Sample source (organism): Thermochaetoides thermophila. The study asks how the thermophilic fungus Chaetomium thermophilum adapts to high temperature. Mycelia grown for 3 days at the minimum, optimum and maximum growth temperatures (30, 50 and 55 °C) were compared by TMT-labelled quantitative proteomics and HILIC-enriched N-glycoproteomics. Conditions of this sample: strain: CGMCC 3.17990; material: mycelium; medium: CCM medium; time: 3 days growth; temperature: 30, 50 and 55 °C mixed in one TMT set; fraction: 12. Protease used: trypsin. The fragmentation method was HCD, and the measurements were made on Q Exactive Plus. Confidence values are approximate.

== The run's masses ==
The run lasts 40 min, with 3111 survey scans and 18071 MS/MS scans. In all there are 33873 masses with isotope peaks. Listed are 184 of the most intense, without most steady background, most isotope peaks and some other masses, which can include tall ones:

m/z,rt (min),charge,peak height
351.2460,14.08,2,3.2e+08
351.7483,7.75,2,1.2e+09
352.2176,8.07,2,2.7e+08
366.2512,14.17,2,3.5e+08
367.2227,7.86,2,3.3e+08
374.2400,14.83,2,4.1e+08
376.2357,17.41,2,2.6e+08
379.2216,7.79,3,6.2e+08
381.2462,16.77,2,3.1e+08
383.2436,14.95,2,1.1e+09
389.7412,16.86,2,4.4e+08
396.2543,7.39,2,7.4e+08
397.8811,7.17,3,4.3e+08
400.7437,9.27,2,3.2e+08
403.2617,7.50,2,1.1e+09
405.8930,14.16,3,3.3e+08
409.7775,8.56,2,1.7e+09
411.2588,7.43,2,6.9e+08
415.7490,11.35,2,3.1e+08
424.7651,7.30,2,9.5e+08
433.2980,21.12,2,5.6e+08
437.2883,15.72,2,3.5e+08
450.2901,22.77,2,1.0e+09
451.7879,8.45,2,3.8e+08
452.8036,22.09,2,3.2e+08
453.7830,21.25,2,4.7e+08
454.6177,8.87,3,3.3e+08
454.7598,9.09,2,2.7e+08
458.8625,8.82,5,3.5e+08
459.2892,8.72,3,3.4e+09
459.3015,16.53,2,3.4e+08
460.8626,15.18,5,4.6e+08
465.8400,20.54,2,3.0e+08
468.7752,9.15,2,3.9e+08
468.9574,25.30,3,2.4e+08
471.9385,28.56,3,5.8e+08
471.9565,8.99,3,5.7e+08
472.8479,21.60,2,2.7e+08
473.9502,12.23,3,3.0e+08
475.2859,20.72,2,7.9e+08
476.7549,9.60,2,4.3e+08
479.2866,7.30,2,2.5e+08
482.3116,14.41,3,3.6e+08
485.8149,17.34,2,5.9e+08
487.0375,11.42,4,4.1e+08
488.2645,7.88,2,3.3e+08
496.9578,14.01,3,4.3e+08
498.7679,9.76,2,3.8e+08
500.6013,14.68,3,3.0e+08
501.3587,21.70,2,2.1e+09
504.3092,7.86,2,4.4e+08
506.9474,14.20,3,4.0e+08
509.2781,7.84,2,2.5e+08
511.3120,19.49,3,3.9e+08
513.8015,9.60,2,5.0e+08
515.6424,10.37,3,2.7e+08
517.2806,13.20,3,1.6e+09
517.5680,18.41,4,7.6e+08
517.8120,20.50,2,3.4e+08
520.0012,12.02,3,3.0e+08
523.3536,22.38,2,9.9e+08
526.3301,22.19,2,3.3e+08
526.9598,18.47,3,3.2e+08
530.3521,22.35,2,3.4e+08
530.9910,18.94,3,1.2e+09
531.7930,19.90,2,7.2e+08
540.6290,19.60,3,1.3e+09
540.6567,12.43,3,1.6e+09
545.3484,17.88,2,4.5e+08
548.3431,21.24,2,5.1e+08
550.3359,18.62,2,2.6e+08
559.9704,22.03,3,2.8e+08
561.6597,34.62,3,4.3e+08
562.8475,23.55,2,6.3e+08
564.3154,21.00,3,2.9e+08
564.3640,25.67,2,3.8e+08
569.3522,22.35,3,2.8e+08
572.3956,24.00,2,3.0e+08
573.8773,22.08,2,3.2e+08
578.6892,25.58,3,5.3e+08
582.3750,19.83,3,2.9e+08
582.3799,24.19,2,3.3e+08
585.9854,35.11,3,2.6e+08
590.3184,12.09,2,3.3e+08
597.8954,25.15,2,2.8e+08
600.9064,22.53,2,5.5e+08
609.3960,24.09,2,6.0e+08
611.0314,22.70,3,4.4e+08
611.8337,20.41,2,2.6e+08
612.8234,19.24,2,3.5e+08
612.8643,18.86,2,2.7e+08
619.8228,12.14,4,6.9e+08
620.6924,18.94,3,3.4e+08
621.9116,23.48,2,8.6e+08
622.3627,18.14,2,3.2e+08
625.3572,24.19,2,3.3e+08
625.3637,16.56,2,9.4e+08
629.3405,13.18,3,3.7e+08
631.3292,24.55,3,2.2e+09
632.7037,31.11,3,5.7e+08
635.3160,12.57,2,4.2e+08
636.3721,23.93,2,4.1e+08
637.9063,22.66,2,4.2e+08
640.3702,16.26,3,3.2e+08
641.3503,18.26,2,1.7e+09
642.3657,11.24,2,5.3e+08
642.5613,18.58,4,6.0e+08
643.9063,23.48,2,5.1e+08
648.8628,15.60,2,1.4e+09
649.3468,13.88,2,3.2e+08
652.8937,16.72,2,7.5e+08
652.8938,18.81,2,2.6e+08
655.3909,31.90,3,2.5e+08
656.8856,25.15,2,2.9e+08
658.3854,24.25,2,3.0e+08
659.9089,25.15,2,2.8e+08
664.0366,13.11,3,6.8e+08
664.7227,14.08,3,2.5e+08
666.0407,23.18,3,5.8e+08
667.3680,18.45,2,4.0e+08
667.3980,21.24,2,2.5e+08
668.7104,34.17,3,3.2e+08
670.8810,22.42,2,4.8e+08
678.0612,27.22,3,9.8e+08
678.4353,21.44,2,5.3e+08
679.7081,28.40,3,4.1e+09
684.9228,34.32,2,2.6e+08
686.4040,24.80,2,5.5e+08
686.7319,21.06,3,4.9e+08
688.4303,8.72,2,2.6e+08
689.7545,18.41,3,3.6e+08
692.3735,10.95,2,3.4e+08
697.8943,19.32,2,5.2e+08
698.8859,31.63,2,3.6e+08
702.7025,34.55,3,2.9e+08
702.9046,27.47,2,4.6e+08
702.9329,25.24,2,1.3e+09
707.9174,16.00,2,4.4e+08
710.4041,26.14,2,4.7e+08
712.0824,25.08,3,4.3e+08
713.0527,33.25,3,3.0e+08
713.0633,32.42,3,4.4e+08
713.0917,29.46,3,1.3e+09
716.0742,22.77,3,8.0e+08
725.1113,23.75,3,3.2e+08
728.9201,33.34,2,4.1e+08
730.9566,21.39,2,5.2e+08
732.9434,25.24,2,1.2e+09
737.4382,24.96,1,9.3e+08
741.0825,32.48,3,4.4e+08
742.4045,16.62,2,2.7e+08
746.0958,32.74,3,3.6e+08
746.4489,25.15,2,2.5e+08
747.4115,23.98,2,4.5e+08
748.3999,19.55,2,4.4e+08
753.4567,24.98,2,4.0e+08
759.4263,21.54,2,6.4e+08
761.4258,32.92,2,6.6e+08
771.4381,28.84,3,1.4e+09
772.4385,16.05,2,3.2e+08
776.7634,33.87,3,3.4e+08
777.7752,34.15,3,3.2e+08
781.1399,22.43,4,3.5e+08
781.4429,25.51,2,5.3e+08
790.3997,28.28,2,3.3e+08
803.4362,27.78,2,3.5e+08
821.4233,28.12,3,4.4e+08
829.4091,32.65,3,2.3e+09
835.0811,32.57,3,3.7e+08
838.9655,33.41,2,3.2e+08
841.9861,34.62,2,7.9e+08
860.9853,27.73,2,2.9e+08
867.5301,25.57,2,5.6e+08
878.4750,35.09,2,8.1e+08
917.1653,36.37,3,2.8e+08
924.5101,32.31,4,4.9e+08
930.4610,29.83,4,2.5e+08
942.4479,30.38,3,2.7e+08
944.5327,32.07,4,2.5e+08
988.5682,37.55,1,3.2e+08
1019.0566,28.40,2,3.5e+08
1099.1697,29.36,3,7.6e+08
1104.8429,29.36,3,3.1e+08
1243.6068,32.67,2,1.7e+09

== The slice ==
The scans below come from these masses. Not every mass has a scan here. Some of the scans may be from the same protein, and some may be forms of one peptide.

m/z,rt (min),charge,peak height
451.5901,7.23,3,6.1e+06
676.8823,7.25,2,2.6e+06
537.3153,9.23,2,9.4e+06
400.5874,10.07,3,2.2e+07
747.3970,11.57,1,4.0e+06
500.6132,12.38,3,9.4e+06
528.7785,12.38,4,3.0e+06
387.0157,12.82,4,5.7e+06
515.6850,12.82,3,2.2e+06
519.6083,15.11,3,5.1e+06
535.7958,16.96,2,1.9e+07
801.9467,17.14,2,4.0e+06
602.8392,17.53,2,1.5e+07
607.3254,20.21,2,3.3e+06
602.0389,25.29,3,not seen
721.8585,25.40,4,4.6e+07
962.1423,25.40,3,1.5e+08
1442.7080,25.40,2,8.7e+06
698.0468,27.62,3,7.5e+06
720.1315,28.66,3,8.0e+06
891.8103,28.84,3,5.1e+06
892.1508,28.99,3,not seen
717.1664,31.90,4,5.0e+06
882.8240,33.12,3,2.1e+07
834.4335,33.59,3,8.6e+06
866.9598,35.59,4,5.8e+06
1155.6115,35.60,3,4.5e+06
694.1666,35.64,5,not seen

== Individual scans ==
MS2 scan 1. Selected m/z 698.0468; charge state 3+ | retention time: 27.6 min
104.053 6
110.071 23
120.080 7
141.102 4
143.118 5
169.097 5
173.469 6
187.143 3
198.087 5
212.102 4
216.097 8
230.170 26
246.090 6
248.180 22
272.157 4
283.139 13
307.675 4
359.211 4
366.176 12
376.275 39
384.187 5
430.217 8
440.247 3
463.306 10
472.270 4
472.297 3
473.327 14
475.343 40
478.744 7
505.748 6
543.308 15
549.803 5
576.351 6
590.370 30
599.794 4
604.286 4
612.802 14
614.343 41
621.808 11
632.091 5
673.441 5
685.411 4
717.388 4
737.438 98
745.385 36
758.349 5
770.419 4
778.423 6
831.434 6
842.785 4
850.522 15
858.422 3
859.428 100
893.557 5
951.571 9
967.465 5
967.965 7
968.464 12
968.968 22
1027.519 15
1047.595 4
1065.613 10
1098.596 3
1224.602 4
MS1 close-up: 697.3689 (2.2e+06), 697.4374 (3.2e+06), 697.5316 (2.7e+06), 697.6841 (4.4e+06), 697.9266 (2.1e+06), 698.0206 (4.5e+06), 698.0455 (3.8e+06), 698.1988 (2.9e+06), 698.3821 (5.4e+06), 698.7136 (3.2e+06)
Possible peptides:
  (tmt)-NQAAMNPANTIFDVK(tmt): secure, 99%
Protein: Ribosome-associated molecular chaperone SSB1 (SSB1, G0SCU5, Chaetomium thermophilum)
Peak labels: 376.275 y1 +K(tmt) | 475.343 y2 +V | 590.370 y3 +D | 737.438 y4 +F | 850.522 y5 +I | 951.571 y6 +T | 1065.613 y7 +N | 472.270 b2 +(tmt)-NQ | 543.308 b3 +A | 614.343 b4 +A | 745.385 b5 +M | 859.428 b6 +N | 1027.519 b8 +PA | 1047.595 y7-H2O | 1224.602 b10-H2O | 717.388 a5 | 831.434 a6 | 141.102 int(PA-CO) | 169.097 int(PA) | 198.087 int(NT-H2O) | 212.102 int(NP) | 216.097 int(NT) | 246.090 int(MN) | 283.139 int(NPA) | 384.187 int(PANT) | 104.053 M immonium | 120.080 F immonium | 230.170 cleaved tag

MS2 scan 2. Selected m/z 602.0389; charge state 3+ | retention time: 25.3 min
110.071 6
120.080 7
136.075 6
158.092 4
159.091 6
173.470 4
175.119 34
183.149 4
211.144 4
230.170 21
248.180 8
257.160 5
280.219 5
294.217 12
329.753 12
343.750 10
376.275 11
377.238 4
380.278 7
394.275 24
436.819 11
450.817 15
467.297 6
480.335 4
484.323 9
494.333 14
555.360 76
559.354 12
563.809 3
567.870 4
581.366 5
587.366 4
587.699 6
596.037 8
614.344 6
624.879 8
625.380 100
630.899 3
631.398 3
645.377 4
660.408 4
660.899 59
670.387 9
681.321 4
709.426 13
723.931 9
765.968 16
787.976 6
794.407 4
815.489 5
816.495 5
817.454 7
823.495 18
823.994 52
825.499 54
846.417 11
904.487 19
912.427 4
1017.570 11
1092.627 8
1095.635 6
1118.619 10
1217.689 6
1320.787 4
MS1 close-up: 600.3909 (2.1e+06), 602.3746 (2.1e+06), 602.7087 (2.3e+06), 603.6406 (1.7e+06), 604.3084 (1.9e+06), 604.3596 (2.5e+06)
Possible peptides:
  (tmt)-K(tmt)VTLSFDAPLVR: secure, 99%
Protein: Nucleolar essential protein 1 (CTHT_0048280, G0SAY9, Chaetomium thermophilum)
Peak labels: 175.119 y1 +R | 484.323 y4 +PLV | 555.360 y5 +A | 670.387 y6 +D | 817.454 y7 +F | 904.487 y8 +S | 1017.570 y9 +L | 1118.619 y10 +T | 1217.689 y11 +V | 294.217 b1 2+ +(tmt)-K(tmt) | 343.750 b2 2+ +V | 394.275 b3 2+ +T | 450.817 b4 2+ +L | 494.333 b5 2+ +S | 567.870 b6 2+ +F | 625.380 b7 2+ +D | 1320.787 b8 +A | 660.899 b8 2+ | 709.426 b9 2+ +P | 765.968 b10 2+ +L | 158.092 y1-NH3 | 257.160 y2-NH3 | 467.297 y4-NH3 | 559.354 b6-NH3 2+ | 596.037 p-H2O 3+ | 183.149 int(PL-CO) | 211.144 int(PL) | 120.080 F immonium | 230.170 cleaved tag

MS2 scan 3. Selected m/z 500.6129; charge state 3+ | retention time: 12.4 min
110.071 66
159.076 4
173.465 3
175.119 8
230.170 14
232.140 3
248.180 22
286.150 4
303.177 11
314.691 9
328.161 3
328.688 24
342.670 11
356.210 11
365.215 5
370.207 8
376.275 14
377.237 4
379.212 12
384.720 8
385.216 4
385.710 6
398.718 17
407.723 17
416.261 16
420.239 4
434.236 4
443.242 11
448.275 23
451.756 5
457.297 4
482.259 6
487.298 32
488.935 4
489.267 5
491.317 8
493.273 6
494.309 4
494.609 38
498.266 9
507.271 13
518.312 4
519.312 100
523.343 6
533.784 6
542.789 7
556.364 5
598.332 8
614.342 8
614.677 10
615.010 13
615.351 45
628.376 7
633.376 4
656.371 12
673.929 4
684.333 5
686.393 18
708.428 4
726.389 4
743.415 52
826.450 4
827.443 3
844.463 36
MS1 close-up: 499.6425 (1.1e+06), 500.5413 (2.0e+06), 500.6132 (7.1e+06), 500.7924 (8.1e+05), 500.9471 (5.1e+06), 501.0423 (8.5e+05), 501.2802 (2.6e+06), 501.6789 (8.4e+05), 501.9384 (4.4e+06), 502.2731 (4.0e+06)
Possible peptides:
  (tmt)-FAAHTGAQAIAGR: secure, 99%
Protein: Small ribosomal subunit protein uS2 (RPS0, G0RYF9, Chaetomium thermophilum)
Peak labels: 175.119 y1 +R | 232.140 y2 +G | 303.177 y3 +A | 416.261 y4 +I | 487.298 y5 +A | 615.351 y6 +Q | 686.393 y7 +A | 743.415 y8 +G | 844.463 y9 +T | 377.237 b1 +(tmt)-F | 448.275 b2 +A | 519.312 b3 +A | 656.371 b4 +H | 328.688 b4 2+ | 379.212 b5 2+ +T | 407.723 b6 2+ +G | 443.242 b7 2+ +A | 507.271 b8 2+ +Q | 542.789 b9 2+ +A | 286.150 y3-NH3 | 598.332 y6-NH3 | 726.389 y8-NH3 | 826.450 y9-H2O | 827.443 y9-NH3 | 482.259 y10-H2O 2+ | 370.207 b5-H2O 2+ | 398.718 b6-H2O 2+ | 434.236 b7-H2O 2+ | 498.266 b8-H2O 2+ | 533.784 b9-H2O 2+ | 491.317 a3 | 628.376 a4 | 494.609 p-H2O 3+ | 159.076 int(TG) | 328.161 int(GAQA) | 110.071 H immonium | 230.170 cleaved tag

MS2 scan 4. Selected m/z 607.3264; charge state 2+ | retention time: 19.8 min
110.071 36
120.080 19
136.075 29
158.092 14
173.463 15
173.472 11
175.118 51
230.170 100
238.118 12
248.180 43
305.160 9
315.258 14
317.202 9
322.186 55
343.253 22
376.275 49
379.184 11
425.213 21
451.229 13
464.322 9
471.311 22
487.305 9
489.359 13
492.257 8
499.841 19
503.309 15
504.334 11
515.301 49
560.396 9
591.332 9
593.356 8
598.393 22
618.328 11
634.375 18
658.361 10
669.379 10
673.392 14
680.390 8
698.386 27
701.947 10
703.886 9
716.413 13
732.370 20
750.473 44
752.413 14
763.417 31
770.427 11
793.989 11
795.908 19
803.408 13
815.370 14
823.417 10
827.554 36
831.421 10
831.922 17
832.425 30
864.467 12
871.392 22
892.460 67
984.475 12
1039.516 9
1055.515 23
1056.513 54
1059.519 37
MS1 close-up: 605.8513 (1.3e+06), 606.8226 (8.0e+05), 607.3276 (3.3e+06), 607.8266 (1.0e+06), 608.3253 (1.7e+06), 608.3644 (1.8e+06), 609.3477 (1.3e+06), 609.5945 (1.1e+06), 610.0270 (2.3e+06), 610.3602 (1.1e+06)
Possible peptides:
  (tmt)-IQYEEFR: probable, 90%
Protein: Mitochondrial thiamine pyrophosphate carrier 1 (CTHT_0005150, G0RY25, Chaetomium thermophilum)
Peak labels: 175.118 y1 +R | 322.186 y2 +F | 451.229 y3 +E | 871.392 y6 +QYE | 343.253 b1 +(tmt)-I | 471.311 b2 +Q | 634.375 b3 +Y | 763.417 b4 +E | 892.460 b5 +E | 158.092 y1-NH3 | 305.160 y2-NH3 | 315.258 a1 | 864.467 a5 | 120.080 F immonium | 136.075 Y immonium | 230.170 cleaved tag

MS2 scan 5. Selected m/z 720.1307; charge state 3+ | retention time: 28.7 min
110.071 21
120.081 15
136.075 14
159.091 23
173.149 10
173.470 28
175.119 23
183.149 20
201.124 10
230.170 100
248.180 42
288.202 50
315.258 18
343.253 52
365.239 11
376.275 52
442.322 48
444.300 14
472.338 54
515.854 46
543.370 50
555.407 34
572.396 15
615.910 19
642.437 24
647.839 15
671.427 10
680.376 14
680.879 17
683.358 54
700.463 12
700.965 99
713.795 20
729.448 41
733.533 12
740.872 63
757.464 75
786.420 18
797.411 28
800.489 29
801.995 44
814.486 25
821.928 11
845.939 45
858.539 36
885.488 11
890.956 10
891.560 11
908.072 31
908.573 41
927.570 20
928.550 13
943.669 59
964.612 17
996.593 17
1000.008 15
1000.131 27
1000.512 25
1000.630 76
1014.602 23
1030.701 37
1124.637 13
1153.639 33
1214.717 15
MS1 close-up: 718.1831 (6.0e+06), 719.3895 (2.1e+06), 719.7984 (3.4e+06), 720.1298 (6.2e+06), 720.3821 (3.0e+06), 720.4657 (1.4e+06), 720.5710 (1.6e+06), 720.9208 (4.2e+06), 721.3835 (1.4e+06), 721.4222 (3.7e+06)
Possible peptides:
  (tmt)-LVLSN(deam)GLSISPLK(tmt)K(tmt) as its M+1 isotope: probable, 90%
Protein: Putative GTPase-activating protein (CTHT_0014700, G0S1T0, Chaetomium thermophilum)
Peak labels: 376.275 y1 +K(tmt) | 733.533 y2 +K(tmt) | 943.669 y4 +PL | 472.338 y4 2+ | 1030.701 y5 +S | 515.854 y5 2+ | 572.396 y6 2+ +I | 615.910 y7 2+ +S | 700.965 y9 2+ +GL | 801.995 y11 2+ +SN(deam) | 858.539 y12 2+ +L | 908.072 y13 2+ +V | 343.253 b1 +(tmt)-L | 442.322 b2 +V | 555.407 b3 +L | 642.437 b4 +S | 757.464 b5 +N(deam) | 814.486 b6 +G | 927.570 b7 +L | 1014.602 b8 +S | 1214.717 b10 +IS | 891.560 b13 2+ +PLK(tmt) | 996.593 b8-H2O | 315.258 a1 | 713.795 p-H2O 3+ | 201.124 int(LS) | 230.170 cleaved tag | 908.573 y13 2+ 13C

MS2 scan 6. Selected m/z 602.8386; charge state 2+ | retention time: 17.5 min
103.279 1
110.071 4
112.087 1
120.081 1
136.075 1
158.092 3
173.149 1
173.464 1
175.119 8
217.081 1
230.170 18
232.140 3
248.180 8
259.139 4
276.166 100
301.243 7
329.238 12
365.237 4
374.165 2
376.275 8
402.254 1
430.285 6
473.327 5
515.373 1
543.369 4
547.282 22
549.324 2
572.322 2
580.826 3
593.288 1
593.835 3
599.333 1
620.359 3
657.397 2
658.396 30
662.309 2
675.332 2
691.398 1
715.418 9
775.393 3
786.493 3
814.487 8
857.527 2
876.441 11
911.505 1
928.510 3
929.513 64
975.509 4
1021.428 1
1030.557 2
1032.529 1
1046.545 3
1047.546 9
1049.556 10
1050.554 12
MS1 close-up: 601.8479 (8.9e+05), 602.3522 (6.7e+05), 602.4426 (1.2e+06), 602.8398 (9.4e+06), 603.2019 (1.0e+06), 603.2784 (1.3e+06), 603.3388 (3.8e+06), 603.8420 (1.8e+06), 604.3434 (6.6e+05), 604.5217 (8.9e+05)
Possible peptides:
  (tmt)-VTLDGVDTR: secure, 99%
Protein: DUF8032 domain-containing protein (CTHT_0013980, G0S1L0, Chaetomium thermophilum)
Peak labels: 175.119 y1 +R | 276.166 y2 +T | 547.282 y5 +GVD | 662.309 y6 +D | 775.393 y7 +L | 876.441 y8 +T | 329.238 b1 +(tmt)-V | 430.285 b2 +T | 543.369 b3 +L | 658.396 b4 +D | 715.418 b5 +G | 814.487 b6 +V | 929.513 b7 +D | 1030.557 b8 +T | 158.092 y1-NH3 | 259.139 y2-NH3 | 374.165 y3-NH3 | 911.505 b7-H2O | 301.243 a1 | 515.373 a3 | 786.493 a6 | 593.835 p-H2O 2+ | 217.081 int(DT) | 112.087 R-NH3 immonium | 230.170 cleaved tag

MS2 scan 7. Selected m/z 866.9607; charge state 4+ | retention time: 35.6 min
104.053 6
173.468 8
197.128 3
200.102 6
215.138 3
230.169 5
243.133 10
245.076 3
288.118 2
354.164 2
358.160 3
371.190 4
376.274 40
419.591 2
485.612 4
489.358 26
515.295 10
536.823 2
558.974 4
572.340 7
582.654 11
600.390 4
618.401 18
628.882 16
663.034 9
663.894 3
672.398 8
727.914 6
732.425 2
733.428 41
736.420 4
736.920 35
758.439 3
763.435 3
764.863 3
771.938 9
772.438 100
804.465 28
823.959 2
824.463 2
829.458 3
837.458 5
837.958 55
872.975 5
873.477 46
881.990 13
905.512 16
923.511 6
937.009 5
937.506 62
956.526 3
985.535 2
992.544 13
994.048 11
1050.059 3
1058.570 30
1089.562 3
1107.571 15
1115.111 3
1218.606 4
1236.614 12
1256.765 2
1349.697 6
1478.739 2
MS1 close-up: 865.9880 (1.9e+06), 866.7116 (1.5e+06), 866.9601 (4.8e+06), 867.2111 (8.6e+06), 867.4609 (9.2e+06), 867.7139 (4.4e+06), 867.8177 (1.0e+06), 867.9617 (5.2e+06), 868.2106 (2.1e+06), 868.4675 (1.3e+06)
Possible peptides:
  (tmt)-DK(tmt)IEQALSEAMAQLEIEDSTADELK(tmt): secure, 99%
Protein: Ribosome-associated molecular chaperone SSB1 (SSB1, G0SCU5, Chaetomium thermophilum)
Peak labels: 376.274 y1 +K(tmt) | 489.358 y2 +L | 618.401 y3 +E | 733.428 y4 +D | 804.465 y5 +A | 905.512 y6 +T | 992.544 y7 +S | 1107.571 y8 +D | 1236.614 y9 +E | 1349.697 y10 +I | 1478.739 y11 +E | 536.823 b5 2+ | 572.340 b6 2+ +A | 1256.765 b7 +L | 628.882 b7 2+ | 672.398 b8 2+ +S | 736.920 b9 2+ +E | 772.438 b10 2+ +A | 837.958 b11 2+ +M | 873.477 b12 2+ +A | 937.506 b13 2+ +Q | 994.048 b14 2+ +L | 1058.570 b15 2+ +E | 1115.111 b16 2+ +I | 600.390 y3-H2O | 1089.562 y8-H2O | 1218.606 y9-H2O | 727.914 b9-H2O 2+ | 763.435 b10-H2O 2+ | 985.535 b14-NH3 2+ | 1050.059 b15-NH3 2+ | 200.102 int(QA) | 215.138 int(IE-CO) | 243.133 int(IE) | 245.076 int(ED) | 288.118 int(SEA) | 358.160 int(IED) | 371.190 int(IEQ) | 104.053 M immonium | 230.169 cleaved tag

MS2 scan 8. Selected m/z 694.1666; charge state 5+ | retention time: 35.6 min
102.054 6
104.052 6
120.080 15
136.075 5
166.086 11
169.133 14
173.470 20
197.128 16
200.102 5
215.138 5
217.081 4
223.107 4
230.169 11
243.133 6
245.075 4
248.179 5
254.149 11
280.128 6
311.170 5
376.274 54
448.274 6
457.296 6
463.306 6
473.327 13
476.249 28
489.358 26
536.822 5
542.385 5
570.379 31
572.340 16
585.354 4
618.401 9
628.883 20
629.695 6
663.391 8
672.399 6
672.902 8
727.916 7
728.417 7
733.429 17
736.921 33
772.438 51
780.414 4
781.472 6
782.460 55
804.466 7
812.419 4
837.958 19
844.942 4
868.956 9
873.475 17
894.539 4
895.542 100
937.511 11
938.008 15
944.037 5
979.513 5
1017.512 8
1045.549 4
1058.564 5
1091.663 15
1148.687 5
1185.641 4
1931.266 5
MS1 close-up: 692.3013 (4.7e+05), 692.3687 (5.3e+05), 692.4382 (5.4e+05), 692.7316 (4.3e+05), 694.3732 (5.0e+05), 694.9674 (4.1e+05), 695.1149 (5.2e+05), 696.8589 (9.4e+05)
Possible peptides:
  (tmt)-DK(tmt)IEQALSEAMAQLEIEDSTADELK(tmt) as its M+2 isotope: favoured, 65%
  (tmt)-DK(tmt)IEQALSEAMAQ(deam)LEIEDSTADELK(tmt) as its M+1 isotope: outside chance, 25%
Protein: Ribosome-associated molecular chaperone SSB1 (SSB1, G0SCU5, Chaetomium thermophilum)
Peak labels (top candidate): 376.274 y1 +K(tmt) | 489.358 y2 +L | 618.401 y3 +E | 733.429 y4 +D | 804.466 y5 +A | 536.822 b5 2+ | 572.340 b6 2+ +A | 628.883 b7 2+ +L | 672.399 b8 2+ +S | 736.921 b9 2+ +E | 772.438 b10 2+ +A | 837.958 b11 2+ +M | 873.475 b12 2+ +A | 937.511 b13 2+ +Q | 1058.564 b15 2+ +LE | 663.391 b8-H2O 2+ | 727.916 b9-H2O 2+ | 102.054 E immonium | 104.052 M immonium | 230.169 cleaved tag | 672.902 b8 2+ 13C | 728.417 b9-H2O 2+ 13C | 938.008 b13 2+ 13C

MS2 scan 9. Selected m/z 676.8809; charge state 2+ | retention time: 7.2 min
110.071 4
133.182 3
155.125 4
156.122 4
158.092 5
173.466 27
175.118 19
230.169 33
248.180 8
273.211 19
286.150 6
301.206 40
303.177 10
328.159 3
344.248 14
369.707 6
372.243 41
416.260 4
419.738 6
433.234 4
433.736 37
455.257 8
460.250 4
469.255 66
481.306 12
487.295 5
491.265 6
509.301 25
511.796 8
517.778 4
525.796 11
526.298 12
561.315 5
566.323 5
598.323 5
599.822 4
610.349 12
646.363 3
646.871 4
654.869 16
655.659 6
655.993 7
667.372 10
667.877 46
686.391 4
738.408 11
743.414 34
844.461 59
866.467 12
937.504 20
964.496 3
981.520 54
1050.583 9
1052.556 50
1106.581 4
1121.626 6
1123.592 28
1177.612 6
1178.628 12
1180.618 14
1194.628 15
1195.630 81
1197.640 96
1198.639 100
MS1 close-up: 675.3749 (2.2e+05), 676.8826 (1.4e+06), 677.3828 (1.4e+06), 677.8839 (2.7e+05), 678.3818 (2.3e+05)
Against scan 3, the neutral mass is about 147.07 Da lighter. Shared peaks include that scan's y1, y3, y4, y5, y7, y8 and y9. Shifted by that mass, divided by the ion's charge: that scan's b2 to 301.206 (b1 here), b3 to 372.243 (b2 here), b4 to 509.301 (b3 here), b7 2+ to 369.707 (b6 2+ here), b8 2+ to 433.736 (b7 2+ here).
Possible peptides:
  (tmt)-AAHTGAQAIAGR: secure, 99%
Protein: Small ribosomal subunit protein uS2 (RPS0, G0RYF9, Chaetomium thermophilum)
Peak labels: 175.118 y1 +R | 303.177 y3 +AG | 416.260 y4 +I | 487.295 y5 +A | 686.391 y7 +AQ | 743.414 y8 +G | 844.461 y9 +T | 981.520 y10 +H | 491.265 y10 2+ | 1052.556 y11 +A | 301.206 b1 +(tmt)-A | 372.243 b2 +A | 509.301 b3 +H | 610.349 b4 +T | 667.372 b5 +G | 738.408 b6 +A | 369.707 b6 2+ | 866.467 b7 +Q | 433.736 b7 2+ | 937.504 b8 +A | 469.255 b8 2+ | 1050.583 b9 +I | 525.796 b9 2+ | 1121.626 b10 +A | 561.315 b10 2+ | 158.092 y1-NH3 | 286.150 y3-NH3 | 598.323 y6-NH3 | 964.496 y10-NH3 | 517.778 y11-H2O 2+ | 460.250 b8-H2O 2+ | 273.211 a1 | 344.248 a2 | 481.306 a3 | 667.877 p-H2O 2+ | 328.159 int(GAQA) | 110.071 H immonium | 230.169 cleaved tag | 526.298 b9 2+ 13C

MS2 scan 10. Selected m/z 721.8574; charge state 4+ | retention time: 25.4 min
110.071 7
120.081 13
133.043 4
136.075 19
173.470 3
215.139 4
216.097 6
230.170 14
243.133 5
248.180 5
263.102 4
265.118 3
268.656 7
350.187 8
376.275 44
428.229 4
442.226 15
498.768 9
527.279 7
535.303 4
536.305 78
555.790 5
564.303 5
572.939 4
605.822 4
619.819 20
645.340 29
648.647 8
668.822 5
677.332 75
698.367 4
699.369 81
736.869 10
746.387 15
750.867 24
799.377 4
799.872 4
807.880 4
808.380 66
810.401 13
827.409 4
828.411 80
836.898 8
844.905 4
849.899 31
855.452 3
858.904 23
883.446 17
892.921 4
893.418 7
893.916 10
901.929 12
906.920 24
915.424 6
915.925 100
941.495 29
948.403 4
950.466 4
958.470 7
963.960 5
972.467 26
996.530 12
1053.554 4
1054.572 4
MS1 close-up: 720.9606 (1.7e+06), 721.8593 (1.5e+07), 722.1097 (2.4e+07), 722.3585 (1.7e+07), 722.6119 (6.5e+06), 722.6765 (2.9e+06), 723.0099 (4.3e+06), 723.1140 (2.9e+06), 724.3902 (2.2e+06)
Possible peptides:
  (tmt)-ATAGDTHLGGQDFDTNLLEYC(cam)K(tmt): secure, 99%
Protein: Ribosome-associated molecular chaperone SSB1 (SSB1, G0SCU5, Chaetomium thermophilum)
Peak labels: 376.275 y1 +K(tmt) | 536.305 y2 +C(cam) | 268.656 y2 2+ | 699.369 y3 +Y | 350.187 y3 2+ | 828.411 y4 +E | 941.495 y5 +L | 1054.572 y6 +L | 645.340 b5 | 746.387 b6 +T | 883.446 b7 +H | 442.226 b7 2+ | 996.530 b8 +L | 498.768 b8 2+ | 1053.554 b9 +G | 527.279 b9 2+ | 555.790 b10 2+ +G | 619.819 b11 2+ +Q | 677.332 b12 2+ +D | 750.867 b13 2+ +F | 808.380 b14 2+ +D | 858.904 b15 2+ +T | 915.925 b16 2+ +N | 972.467 b17 2+ +L | 810.401 y4-H2O | 668.822 b12-NH3 2+ | 799.377 b14-H2O 2+ | 799.872 b14-NH3 2+ | 849.899 b15-H2O 2+ | 906.920 b16-H2O 2+ | 963.960 b17-NH3 2+ | 855.452 a7 | 215.139 int(LE-CO) | 216.097 int(TN) | 243.133 int(LE) | 263.102 int(DF) | 110.071 H immonium | 120.081 F immonium | 133.043 C(cam) immonium | 136.075 Y immonium | 230.170 cleaved tag

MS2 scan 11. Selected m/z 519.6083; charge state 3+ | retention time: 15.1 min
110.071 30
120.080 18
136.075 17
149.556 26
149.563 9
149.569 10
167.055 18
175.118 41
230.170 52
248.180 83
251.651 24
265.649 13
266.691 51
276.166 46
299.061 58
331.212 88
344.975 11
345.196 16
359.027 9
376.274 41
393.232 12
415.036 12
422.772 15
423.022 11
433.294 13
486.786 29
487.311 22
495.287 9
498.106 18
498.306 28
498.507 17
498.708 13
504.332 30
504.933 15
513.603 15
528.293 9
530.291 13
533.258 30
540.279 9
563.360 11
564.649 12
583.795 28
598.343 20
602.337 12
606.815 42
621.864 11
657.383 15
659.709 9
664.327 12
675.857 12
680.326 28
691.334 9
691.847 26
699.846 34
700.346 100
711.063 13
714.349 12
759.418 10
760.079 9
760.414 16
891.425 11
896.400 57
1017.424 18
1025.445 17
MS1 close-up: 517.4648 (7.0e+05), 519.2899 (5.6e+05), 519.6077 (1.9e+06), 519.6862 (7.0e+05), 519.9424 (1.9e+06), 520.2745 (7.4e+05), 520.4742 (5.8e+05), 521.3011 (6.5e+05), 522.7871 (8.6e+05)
Possible peptides:
  (tmt)-DMGFTDEK(tmt)R: secure, 98%
Protein: Uncharacterized protein (CTHT_0052250, G0SDL9, Chaetomium thermophilum)
Peak labels: 175.118 y1 +R | 266.691 y2 2+ +K(tmt) | 331.212 y3 2+ +E | 606.815 y8 2+ | 345.196 b1 +(tmt)-D | 533.258 b3 +MG | 680.326 b4 +F | 896.400 b6 +TD | 1025.445 b7 +E | 691.847 b8 2+ +K(tmt) | 759.418 y4-NH3 | 513.603 p-H2O 3+ | 602.337 int(DEK(tmt)) | 120.080 F immonium | 230.170 cleaved tag

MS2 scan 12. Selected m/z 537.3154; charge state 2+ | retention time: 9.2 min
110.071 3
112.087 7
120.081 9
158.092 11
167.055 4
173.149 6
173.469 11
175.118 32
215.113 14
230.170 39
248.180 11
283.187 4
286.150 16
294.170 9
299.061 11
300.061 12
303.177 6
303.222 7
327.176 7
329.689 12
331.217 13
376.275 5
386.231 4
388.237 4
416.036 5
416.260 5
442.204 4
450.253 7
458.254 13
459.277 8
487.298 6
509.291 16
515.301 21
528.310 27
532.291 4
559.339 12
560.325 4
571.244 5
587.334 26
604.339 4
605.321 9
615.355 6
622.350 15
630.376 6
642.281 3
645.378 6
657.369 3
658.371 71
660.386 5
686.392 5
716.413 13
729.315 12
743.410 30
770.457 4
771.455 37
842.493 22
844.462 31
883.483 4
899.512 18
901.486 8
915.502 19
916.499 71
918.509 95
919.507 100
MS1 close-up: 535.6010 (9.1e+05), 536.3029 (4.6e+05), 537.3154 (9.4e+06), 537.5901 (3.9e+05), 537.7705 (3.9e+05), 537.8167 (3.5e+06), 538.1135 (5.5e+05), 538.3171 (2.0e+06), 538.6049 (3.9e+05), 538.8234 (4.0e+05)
Compared with scan 9, the neutral mass is about 279.13 Da lighter. The peaks in common include that scan's y1, y3, y4, y5, y7 and y8. Moved by the same mass: scan 9's b4 to 331.217 (b1 here), b5 to 388.237 (b2 here), b6 to 459.277 (b3 here), b7 to 587.334 (b4 here), b8 to 658.371 (b5 here).
Possible peptides:
  (tmt)-TGAQAIAGR: secure, 99%
Protein: Small ribosomal subunit protein uS2 (RPS0, G0RYF9, Chaetomium thermophilum)
Peak labels: 175.118 y1 +R | 303.177 y3 +AG | 416.260 y4 +I | 487.298 y5 +A | 615.355 y6 +Q | 686.392 y7 +A | 743.410 y8 +G | 331.217 b1 +(tmt)-T | 388.237 b2 +G | 459.277 b3 +A | 587.334 b4 +Q | 658.371 b5 +A | 771.455 b6 +I | 842.493 b7 +A | 899.512 b8 +G | 158.092 y1-NH3 | 215.113 y2-NH3 | 286.150 y3-NH3 | 303.222 a1 | 559.339 a4 | 630.376 a5 | 528.310 p-H2O 2+ | 112.087 R-NH3 immonium | 230.170 cleaved tag

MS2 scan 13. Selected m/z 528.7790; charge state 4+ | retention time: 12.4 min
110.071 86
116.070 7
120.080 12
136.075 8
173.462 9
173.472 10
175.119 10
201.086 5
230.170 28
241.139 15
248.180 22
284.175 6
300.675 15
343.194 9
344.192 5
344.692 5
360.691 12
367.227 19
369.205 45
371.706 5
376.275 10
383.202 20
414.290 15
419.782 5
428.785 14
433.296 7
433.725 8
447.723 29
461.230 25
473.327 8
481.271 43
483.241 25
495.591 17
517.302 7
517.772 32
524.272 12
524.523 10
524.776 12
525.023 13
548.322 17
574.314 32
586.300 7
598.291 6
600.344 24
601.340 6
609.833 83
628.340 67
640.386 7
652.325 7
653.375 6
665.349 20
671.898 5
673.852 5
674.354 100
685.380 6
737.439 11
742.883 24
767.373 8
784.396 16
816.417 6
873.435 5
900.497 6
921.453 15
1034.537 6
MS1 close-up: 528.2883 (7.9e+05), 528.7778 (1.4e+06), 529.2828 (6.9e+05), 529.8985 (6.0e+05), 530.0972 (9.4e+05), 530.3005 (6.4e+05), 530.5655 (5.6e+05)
Possible peptides: no peptide assigned

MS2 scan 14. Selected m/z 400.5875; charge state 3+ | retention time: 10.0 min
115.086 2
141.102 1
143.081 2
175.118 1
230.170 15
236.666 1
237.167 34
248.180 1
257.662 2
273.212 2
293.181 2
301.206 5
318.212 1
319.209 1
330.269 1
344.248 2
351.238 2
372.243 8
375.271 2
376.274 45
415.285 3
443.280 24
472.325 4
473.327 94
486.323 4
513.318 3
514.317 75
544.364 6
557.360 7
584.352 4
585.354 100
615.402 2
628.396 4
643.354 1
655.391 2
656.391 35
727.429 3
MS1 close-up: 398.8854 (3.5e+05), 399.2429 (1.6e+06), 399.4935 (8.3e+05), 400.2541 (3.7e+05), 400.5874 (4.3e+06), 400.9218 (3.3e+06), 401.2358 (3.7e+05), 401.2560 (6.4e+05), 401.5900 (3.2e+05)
Possible peptides:
  (tmt)-NALGAAPK(tmt): outside chance, 20%
  (tmt)-NALAGAPK(tmt): outside chance, 5%
Peak labels (top candidate): 376.274 y1 +K(tmt) | 473.327 y2 +P | 237.167 y2 2+ | 544.364 y3 +A | 615.402 y4 +A | 585.354 b4 | 656.391 b5 +A | 727.429 b6 +A | 655.391 y5-NH3 | 557.360 a4 | 628.396 a5 | 115.086 int(AA-CO) | 143.081 int(AA) | 230.170 cleaved tag

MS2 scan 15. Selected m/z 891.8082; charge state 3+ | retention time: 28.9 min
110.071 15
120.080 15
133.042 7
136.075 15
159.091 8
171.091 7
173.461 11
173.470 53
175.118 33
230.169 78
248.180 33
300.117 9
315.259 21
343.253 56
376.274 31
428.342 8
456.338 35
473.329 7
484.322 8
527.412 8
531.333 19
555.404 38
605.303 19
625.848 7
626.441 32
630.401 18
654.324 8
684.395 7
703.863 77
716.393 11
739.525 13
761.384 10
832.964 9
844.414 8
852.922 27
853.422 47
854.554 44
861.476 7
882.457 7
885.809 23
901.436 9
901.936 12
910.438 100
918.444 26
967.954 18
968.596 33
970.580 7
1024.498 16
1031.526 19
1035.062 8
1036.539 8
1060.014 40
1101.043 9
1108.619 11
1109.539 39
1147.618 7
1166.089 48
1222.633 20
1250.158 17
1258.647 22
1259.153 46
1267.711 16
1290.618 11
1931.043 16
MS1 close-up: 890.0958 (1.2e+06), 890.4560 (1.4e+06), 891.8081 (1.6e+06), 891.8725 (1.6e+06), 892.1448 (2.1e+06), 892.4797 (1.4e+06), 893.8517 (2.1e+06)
Possible peptides:
  (tmt)-IIVAIDNPSDVC(cam)VISSRPFGQ(deam)R: probable, 95%
Protein: Small ribosomal subunit protein uS2 (RPS0, G0RYF9, Chaetomium thermophilum)
Peak labels: 175.118 y1 +R | 605.303 y5 | 1147.618 y10 | 654.324 y11 2+ +C(cam) | 703.863 y12 2+ +V | 853.422 y15 2+ +PSD | 910.438 y16 2+ +N | 967.954 y17 2+ +D | 1024.498 y18 2+ +I | 1060.014 y19 2+ +A | 1109.539 y20 2+ +V | 1166.089 y21 2+ +I | 343.253 b1 +(tmt)-I | 456.338 b2 +I | 555.404 b3 +V | 626.441 b4 +A | 739.525 b5 +I | 854.554 b6 +D | 968.596 b7 +N | 1267.711 b10 +PSD | 1035.062 b17 2+ | 1250.158 b21 2+ | 918.444 y8-NH3 | 1031.526 y9-NH3 | 1290.618 y11-NH3 | 844.414 y15-H2O 2+ | 901.436 y16-H2O 2+ | 1101.043 y20-NH3 2+ | 315.259 a1 | 428.342 a2 | 527.412 a3 | 885.809 p-H2O 3+ | 300.117 int(PSD) | 120.080 F immonium | 133.042 C(cam) immonium | 230.169 cleaved tag | 901.936 y16-H2O 2+ 13C

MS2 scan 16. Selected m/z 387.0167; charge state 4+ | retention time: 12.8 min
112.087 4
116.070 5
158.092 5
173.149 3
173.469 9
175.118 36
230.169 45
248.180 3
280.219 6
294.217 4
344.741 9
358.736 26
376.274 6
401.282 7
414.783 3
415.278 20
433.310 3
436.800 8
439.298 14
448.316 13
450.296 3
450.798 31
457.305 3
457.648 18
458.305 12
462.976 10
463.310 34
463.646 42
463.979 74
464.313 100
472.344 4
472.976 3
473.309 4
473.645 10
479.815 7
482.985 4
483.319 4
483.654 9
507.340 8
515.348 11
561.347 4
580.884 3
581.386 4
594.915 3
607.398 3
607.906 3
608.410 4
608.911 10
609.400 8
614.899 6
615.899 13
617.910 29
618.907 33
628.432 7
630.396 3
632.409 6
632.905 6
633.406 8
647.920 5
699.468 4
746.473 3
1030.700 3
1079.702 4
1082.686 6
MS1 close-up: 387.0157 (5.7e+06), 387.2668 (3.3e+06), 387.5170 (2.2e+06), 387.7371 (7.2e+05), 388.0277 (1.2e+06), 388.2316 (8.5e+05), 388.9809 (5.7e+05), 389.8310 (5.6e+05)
Possible peptides:
  (tmt)-K(tmt)ELALK(tmt)R: probable, 90%
Protein: Ribosome-associated molecular chaperone SSB1 (SSB1, G0SCU5, Chaetomium thermophilum)
Peak labels: 175.118 y1 +R | 479.815 y6 2+ | 294.217 b1 2+ +(tmt)-K(tmt) | 358.736 b2 2+ +E | 415.278 b3 2+ +L | 450.798 b4 2+ +A | 507.340 b5 2+ +L | 457.648 b6 3+ +K(tmt) | 158.092 y1-NH3 | 515.348 y2-NH3 | 628.432 y3-NH3 | 699.468 y4-NH3 | 112.087 R-NH3 immonium | 230.169 cleaved tag

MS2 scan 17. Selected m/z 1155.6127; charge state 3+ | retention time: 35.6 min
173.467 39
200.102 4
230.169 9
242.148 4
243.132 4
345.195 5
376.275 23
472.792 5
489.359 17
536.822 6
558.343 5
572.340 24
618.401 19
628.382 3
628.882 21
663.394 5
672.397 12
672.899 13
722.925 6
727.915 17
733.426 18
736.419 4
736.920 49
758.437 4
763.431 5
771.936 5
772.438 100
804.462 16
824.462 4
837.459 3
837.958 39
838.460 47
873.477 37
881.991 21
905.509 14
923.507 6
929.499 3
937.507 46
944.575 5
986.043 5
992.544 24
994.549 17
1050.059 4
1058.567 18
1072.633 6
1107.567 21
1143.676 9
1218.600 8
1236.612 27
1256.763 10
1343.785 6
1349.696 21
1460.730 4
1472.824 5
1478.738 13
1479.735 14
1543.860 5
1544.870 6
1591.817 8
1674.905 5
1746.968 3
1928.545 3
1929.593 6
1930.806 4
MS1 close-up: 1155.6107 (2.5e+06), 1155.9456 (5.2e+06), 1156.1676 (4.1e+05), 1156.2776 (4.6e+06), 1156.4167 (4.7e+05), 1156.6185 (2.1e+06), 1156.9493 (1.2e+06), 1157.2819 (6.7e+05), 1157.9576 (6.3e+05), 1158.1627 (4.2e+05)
The same neutral mass as scan 7, at another charge and at about the same time. Shared peaks include that scan's y4, y5, y6, y7, y8, y9, y10 and y11.
Possible peptides:
  (tmt)-DK(tmt)IEQALSEAMAQLEIEDSTADELK(tmt): secure, 99%
Protein: Ribosome-associated molecular chaperone SSB1 (SSB1, G0SCU5, Chaetomium thermophilum)
Peak labels: 376.275 y1 +K(tmt) | 489.359 y2 +L | 618.401 y3 +E | 733.426 y4 +D | 804.462 y5 +A | 905.509 y6 +T | 992.544 y7 +S | 1107.567 y8 +D | 1236.612 y9 +E | 1349.696 y10 +I | 1478.738 y11 +E | 1591.817 y12 +L | 345.195 b1 +(tmt)-D | 944.575 b4 +K(tmt)IE | 472.792 b4 2+ | 1072.633 b5 +Q | 536.822 b5 2+ | 1143.676 b6 +A | 572.340 b6 2+ | 1256.763 b7 +L | 628.882 b7 2+ | 1343.785 b8 +S | 672.397 b8 2+ | 1472.824 b9 +E | 736.920 b9 2+ | 1543.860 b10 +A | 772.438 b10 2+ | 1674.905 b11 +M | 837.958 b11 2+ | 873.477 b12 2+ +A | 937.507 b13 2+ +Q | 1058.567 b15 2+ +LE | 1218.600 y9-H2O | 1460.730 y11-H2O | 663.394 b8-H2O 2+ | 727.915 b9-H2O 2+ | 763.431 b10-H2O 2+ | 1050.059 b15-NH3 2+ | 1479.735 b23-H2O 2+ | 200.102 int(QA) | 242.148 int(QL) | 243.132 int(IE) | 230.169 cleaved tag | 672.899 b8 2+ 13C | 838.460 b11 2+ 13C | 1544.870 b10 13C

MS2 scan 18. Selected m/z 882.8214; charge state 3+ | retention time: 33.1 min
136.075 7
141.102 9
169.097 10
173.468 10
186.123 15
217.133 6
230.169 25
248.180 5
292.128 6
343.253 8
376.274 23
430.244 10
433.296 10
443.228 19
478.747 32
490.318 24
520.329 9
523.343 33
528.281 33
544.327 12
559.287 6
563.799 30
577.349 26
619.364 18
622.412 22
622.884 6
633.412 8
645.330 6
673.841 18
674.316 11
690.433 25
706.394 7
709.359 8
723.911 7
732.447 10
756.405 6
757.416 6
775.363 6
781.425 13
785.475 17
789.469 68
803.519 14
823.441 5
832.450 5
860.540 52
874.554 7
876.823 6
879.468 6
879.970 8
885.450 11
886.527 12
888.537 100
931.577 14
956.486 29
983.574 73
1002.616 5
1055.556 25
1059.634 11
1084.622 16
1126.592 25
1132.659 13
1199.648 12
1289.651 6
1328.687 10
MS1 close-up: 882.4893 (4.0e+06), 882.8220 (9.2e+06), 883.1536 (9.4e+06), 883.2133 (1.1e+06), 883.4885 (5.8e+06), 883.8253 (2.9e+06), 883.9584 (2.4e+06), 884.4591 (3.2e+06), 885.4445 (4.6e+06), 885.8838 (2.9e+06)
Possible peptides: unidentified

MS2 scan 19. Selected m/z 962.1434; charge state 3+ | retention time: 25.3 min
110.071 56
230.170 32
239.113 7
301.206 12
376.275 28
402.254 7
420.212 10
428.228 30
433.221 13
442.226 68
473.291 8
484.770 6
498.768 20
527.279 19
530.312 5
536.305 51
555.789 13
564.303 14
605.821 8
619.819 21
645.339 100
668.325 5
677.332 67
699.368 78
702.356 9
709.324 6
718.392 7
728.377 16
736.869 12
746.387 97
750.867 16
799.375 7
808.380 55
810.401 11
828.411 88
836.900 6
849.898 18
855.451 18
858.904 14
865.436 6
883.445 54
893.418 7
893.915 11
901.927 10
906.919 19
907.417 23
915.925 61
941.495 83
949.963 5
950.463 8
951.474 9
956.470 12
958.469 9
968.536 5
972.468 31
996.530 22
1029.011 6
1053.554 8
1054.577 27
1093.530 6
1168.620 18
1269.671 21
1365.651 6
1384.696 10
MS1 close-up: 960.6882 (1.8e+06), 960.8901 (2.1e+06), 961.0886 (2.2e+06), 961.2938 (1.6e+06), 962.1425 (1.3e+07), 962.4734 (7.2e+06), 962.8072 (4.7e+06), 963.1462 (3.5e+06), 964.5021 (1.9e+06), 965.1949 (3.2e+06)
The same neutral mass as scan 10, at another charge and at about the same time. Recurring here: that scan's b16 2+, b17 2+, y1, y2, y3, y4, y5 and y6.
Possible peptides:
  (tmt)-ATAGDTHLGGQDFDTNLLEYC(cam)K(tmt): secure, 99%
Protein: Ribosome-associated molecular chaperone SSB1 (SSB1, G0SCU5, Chaetomium thermophilum)
Peak labels: 376.275 y1 +K(tmt) | 536.305 y2 +C(cam) | 699.368 y3 +Y | 828.411 y4 +E | 941.495 y5 +L | 1054.577 y6 +L | 1168.620 y7 +N | 1269.671 y8 +T | 1384.696 y9 +D | 301.206 b1 +(tmt)-A | 402.254 b2 +T | 473.291 b3 +A | 530.312 b4 +G | 645.339 b5 +D | 746.387 b6 +T | 883.445 b7 +H | 442.226 b7 2+ | 996.530 b8 +L | 498.768 b8 2+ | 1053.554 b9 +G | 527.279 b9 2+ | 555.789 b10 2+ +G | 619.819 b11 2+ +Q | 677.332 b12 2+ +D | 750.867 b13 2+ +F | 808.380 b14 2+ +D | 858.904 b15 2+ +T | 915.925 b16 2+ +N | 972.468 b17 2+ +L | 1029.011 b18 2+ +L | 1093.530 b19 2+ +E | 810.401 y4-H2O | 728.377 b6-H2O | 865.436 b7-H2O | 433.221 b7-H2O 2+ | 668.325 b12-H2O 2+ | 799.375 b14-H2O 2+ | 849.898 b15-H2O 2+ | 906.919 b16-H2O 2+ | 907.417 b16-NH3 2+ | 718.392 a6 | 855.451 a7 | 968.536 a8 | 956.470 p-NH3 3+ | 239.113 int(TH) | 110.071 H immonium | 230.170 cleaved tag

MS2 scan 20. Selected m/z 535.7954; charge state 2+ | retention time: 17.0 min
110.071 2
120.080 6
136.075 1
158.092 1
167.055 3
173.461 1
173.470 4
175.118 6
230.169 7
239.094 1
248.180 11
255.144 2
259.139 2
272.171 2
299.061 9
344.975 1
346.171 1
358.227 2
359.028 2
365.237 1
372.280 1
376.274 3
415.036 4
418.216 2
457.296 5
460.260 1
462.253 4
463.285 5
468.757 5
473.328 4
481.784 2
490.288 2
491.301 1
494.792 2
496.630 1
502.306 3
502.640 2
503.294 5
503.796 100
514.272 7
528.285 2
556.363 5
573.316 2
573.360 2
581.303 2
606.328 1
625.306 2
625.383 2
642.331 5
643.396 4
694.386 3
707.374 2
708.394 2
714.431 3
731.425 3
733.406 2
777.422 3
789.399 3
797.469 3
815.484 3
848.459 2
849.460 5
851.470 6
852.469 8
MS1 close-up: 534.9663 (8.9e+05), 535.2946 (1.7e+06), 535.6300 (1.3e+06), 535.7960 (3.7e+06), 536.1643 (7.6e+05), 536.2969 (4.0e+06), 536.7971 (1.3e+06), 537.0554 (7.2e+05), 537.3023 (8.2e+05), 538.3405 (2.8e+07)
Possible peptides:
  (tmt)-M(ox)LFASTR: probable, 90%
Protein: Twinfilin (CTHT_0021560, G0S3K3, Chaetomium thermophilum)
Peak labels: 175.118 y1 +R | 581.303 y5 | 694.386 y6 +L | 490.288 b2 +(tmt)-M(ox)L | 708.394 b4 +FA | 158.092 y1-NH3 | 259.139 y2-NH3 | 346.171 y3-NH3 | 573.360 b3-CH4SO | 731.425 b5-CH4SO | 503.796 p-CH4SO 2+ | 120.080 F immonium | 230.169 cleaved tag

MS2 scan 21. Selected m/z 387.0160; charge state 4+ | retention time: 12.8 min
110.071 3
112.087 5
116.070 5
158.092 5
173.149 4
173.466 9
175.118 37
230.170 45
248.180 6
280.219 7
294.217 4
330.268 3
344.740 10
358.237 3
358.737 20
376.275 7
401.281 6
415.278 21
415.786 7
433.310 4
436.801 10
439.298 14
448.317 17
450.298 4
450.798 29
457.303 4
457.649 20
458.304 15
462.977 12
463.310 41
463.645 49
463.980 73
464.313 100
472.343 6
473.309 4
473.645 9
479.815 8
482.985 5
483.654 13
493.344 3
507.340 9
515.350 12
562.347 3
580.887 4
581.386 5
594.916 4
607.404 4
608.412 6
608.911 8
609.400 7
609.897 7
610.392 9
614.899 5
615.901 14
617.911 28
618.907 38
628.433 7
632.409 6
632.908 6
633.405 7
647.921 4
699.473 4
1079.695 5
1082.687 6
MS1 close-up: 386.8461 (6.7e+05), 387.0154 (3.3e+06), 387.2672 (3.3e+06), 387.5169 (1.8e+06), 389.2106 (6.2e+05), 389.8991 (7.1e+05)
Same precursor as scan 16 and at about the same time. Shared peaks include that scan's b1 2+, b2 2+, b3 2+, b4 2+, b5 2+, b6 3+, y1 and y6 2+.
Possible peptides:
  (tmt)-K(tmt)ELALK(tmt)R: probable, 90%
Protein: Ribosome-associated molecular chaperone SSB1 (SSB1, G0SCU5, Chaetomium thermophilum)
Peak labels: 175.118 y1 +R | 479.815 y6 2+ | 294.217 b1 2+ +(tmt)-K(tmt) | 358.737 b2 2+ +E | 415.278 b3 2+ +L | 450.798 b4 2+ +A | 507.340 b5 2+ +L | 457.649 b6 3+ +K(tmt) | 158.092 y1-NH3 | 515.350 y2-NH3 | 628.433 y3-NH3 | 699.473 y4-NH3 | 112.087 R-NH3 immonium | 230.170 cleaved tag

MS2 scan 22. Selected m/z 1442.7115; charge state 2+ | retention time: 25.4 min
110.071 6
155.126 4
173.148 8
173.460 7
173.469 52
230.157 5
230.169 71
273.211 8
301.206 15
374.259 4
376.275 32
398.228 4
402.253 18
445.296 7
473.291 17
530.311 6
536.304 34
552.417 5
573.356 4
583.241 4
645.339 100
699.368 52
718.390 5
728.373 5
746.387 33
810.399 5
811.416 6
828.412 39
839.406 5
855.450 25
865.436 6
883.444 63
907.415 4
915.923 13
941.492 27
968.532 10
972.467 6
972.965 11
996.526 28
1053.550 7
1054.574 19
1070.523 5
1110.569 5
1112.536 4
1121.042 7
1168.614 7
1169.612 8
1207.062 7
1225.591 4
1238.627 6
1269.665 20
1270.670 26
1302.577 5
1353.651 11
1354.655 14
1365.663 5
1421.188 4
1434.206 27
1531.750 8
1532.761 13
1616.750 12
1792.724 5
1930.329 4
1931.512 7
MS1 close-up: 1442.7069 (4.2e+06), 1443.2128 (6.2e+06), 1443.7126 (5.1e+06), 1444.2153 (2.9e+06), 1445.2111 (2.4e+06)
Same neutral mass as scan 19, in a different charge state and at about the same time. The peaks in common include scan 19's y1, y2, y3, y4, y5, y6, y7 and y8.
Possible peptides:
  (tmt)-ATAGDTHLGGQDFDTNLLEYC(cam)K(tmt): secure, 99%
Protein: Ribosome-associated molecular chaperone SSB1 (SSB1, G0SCU5, Chaetomium thermophilum)
Peak labels: 376.275 y1 +K(tmt) | 536.304 y2 +C(cam) | 699.368 y3 +Y | 828.412 y4 +E | 941.492 y5 +L | 1054.574 y6 +L | 1168.614 y7 +N | 1269.665 y8 +T | 1531.750 y10 +FD | 301.206 b1 +(tmt)-A | 402.253 b2 +T | 473.291 b3 +A | 530.311 b4 +G | 645.339 b5 +D | 746.387 b6 +T | 883.444 b7 +H | 996.526 b8 +L | 1053.550 b9 +G | 1110.569 b10 +G | 1238.627 b11 +Q | 1353.651 b12 +D | 915.923 b16 2+ | 972.467 b17 2+ +L | 810.399 y4-H2O | 728.373 b6-H2O | 865.436 b7-H2O | 907.415 b16-NH3 2+ | 273.211 a1 | 374.259 a2 | 445.296 a3 | 718.390 a6 | 855.450 a7 | 968.532 a8 | 1434.206 p-NH3 2+ | 110.071 H immonium | 230.169 cleaved tag | 972.965 b17 2+ 13C | 1169.612 y7 13C | 1270.670 y8 13C | 1354.655 b12 13C | 1532.761 y10 13C

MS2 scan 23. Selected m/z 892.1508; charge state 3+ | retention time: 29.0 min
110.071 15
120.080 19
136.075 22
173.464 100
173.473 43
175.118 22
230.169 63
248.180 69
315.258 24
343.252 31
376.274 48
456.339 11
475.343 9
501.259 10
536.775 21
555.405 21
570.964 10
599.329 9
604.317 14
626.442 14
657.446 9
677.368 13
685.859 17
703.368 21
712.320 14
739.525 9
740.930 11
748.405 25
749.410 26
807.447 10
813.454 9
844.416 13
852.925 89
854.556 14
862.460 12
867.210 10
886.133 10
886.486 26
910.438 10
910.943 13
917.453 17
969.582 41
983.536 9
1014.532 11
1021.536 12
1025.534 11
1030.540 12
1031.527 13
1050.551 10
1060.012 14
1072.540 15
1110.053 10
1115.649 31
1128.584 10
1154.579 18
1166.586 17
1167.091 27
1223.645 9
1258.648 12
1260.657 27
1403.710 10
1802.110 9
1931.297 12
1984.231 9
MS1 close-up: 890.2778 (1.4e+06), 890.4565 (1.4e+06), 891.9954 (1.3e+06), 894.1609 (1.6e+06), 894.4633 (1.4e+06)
Possible peptides:
  (tmt)-IIVAIDN(deam)PSDVC(cam)VISSRPFGQR as its M+1 isotope: probable, 90%
Protein: Small ribosomal subunit protein uS2 (RPS0, G0RYF9, Chaetomium thermophilum)
Peak labels: 175.118 y1 +R | 604.317 y5 | 703.368 y12 2+ | 852.925 y15 2+ +PSD | 910.438 y16 2+ +N(deam) | 1060.012 y19 2+ +AID | 343.252 b1 +(tmt)-I | 456.339 b2 +I | 555.405 b3 +V | 626.442 b4 +A | 739.525 b5 +I | 854.556 b6 +D | 969.582 b7 +N(deam) | 917.453 y8-NH3 | 1030.540 y9-NH3 | 844.416 y15-NH3 2+ | 315.258 a1 | 886.133 p-NH3 3+ | 120.080 F immonium | 230.169 cleaved tag | 910.943 y16 2+ 13C

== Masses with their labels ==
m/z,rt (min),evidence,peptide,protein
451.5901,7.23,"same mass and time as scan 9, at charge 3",(tmt)-AAHTGAQAIAGR,RPS0
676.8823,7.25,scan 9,(tmt)-AAHTGAQAIAGR,RPS0
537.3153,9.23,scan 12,(tmt)-TGAQAIAGR,RPS0
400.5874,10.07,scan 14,(tmt)-NALGAAPK(tmt) (only a guess),-
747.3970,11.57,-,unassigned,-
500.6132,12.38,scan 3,(tmt)-FAAHTGAQAIAGR,RPS0
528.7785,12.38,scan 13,unassigned,-
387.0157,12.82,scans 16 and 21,(tmt)-K(tmt)ELALK(tmt)R,SSB1
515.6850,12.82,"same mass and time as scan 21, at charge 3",(tmt)-K(tmt)ELALK(tmt)R,SSB1
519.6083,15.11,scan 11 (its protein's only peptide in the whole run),(tmt)-DMGFTDEK(tmt)R,Uncharacterized protein (G0SDL9) (rests on one peptide)
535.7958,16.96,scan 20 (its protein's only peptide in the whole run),(tmt)-M(ox)LFASTR,Twinfilin (G0S3K3) (rests on one peptide)
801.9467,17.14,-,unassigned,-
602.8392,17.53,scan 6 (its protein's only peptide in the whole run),(tmt)-VTLDGVDTR,DUF8032 domain-containing protein (G0S1L0) (rests on one peptide)
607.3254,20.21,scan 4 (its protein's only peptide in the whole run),(tmt)-IQYEEFR,Mitochondrial thiamine pyrophosphate carrier 1 (G0RY25) (rests on one peptide)
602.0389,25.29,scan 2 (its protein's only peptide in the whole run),(tmt)-K(tmt)VTLSFDAPLVR,Nucleolar essential protein 1 (G0SAY9) (rests on one peptide)
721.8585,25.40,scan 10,(tmt)-ATAGDTHLGGQDFDTNLLEYC(cam)K(tmt),SSB1
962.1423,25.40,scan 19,(tmt)-ATAGDTHLGGQDFDTNLLEYC(cam)K(tmt),SSB1
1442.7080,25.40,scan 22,(tmt)-ATAGDTHLGGQDFDTNLLEYC(cam)K(tmt),SSB1
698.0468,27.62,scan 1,(tmt)-NQAAMNPANTIFDVK(tmt),SSB1
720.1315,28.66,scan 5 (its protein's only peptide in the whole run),(tmt)-LVLSN(deam)GLSISPLK(tmt)K(tmt) as its M+1 isotope,Putative GTPase-activating protein (G0S1T0) (rests on one peptide)
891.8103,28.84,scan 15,(tmt)-IIVAIDNPSDVC(cam)VISSRPFGQ(deam)R,RPS0
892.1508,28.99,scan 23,(tmt)-IIVAIDN(deam)PSDVC(cam)VISSRPFGQR as its M+1 isotope,RPS0
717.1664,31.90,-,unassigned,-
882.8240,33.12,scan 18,unassigned,-
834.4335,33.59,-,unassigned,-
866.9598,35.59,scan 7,(tmt)-DK(tmt)IEQALSEAMAQLEIEDSTADELK(tmt),SSB1
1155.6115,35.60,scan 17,(tmt)-DK(tmt)IEQALSEAMAQLEIEDSTADELK(tmt),SSB1
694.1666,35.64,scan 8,(tmt)-DK(tmt)IEQALSEAMAQLEIEDSTADELK(tmt) as its M+2 isotope (uncertain),SSB1

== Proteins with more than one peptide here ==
- Scans 1, 7, 8, 10, 16, 17, 19, 21 and 22: 4 peptides of Ribosome-associated molecular chaperone SSB1 (SSB1, G0SCU5, Chaetomium thermophilum). These scans cover residues 60-74, 225-246, 573-597 and 599-605 of its 614 residues.
- Scans 3, 9, 12, 15 and 23: 4 peptides of Small ribosomal subunit protein uS2 (RPS0, G0RYF9, Chaetomium thermophilum). These scans cover residues 66-87 and 92-104 of its 285 residues.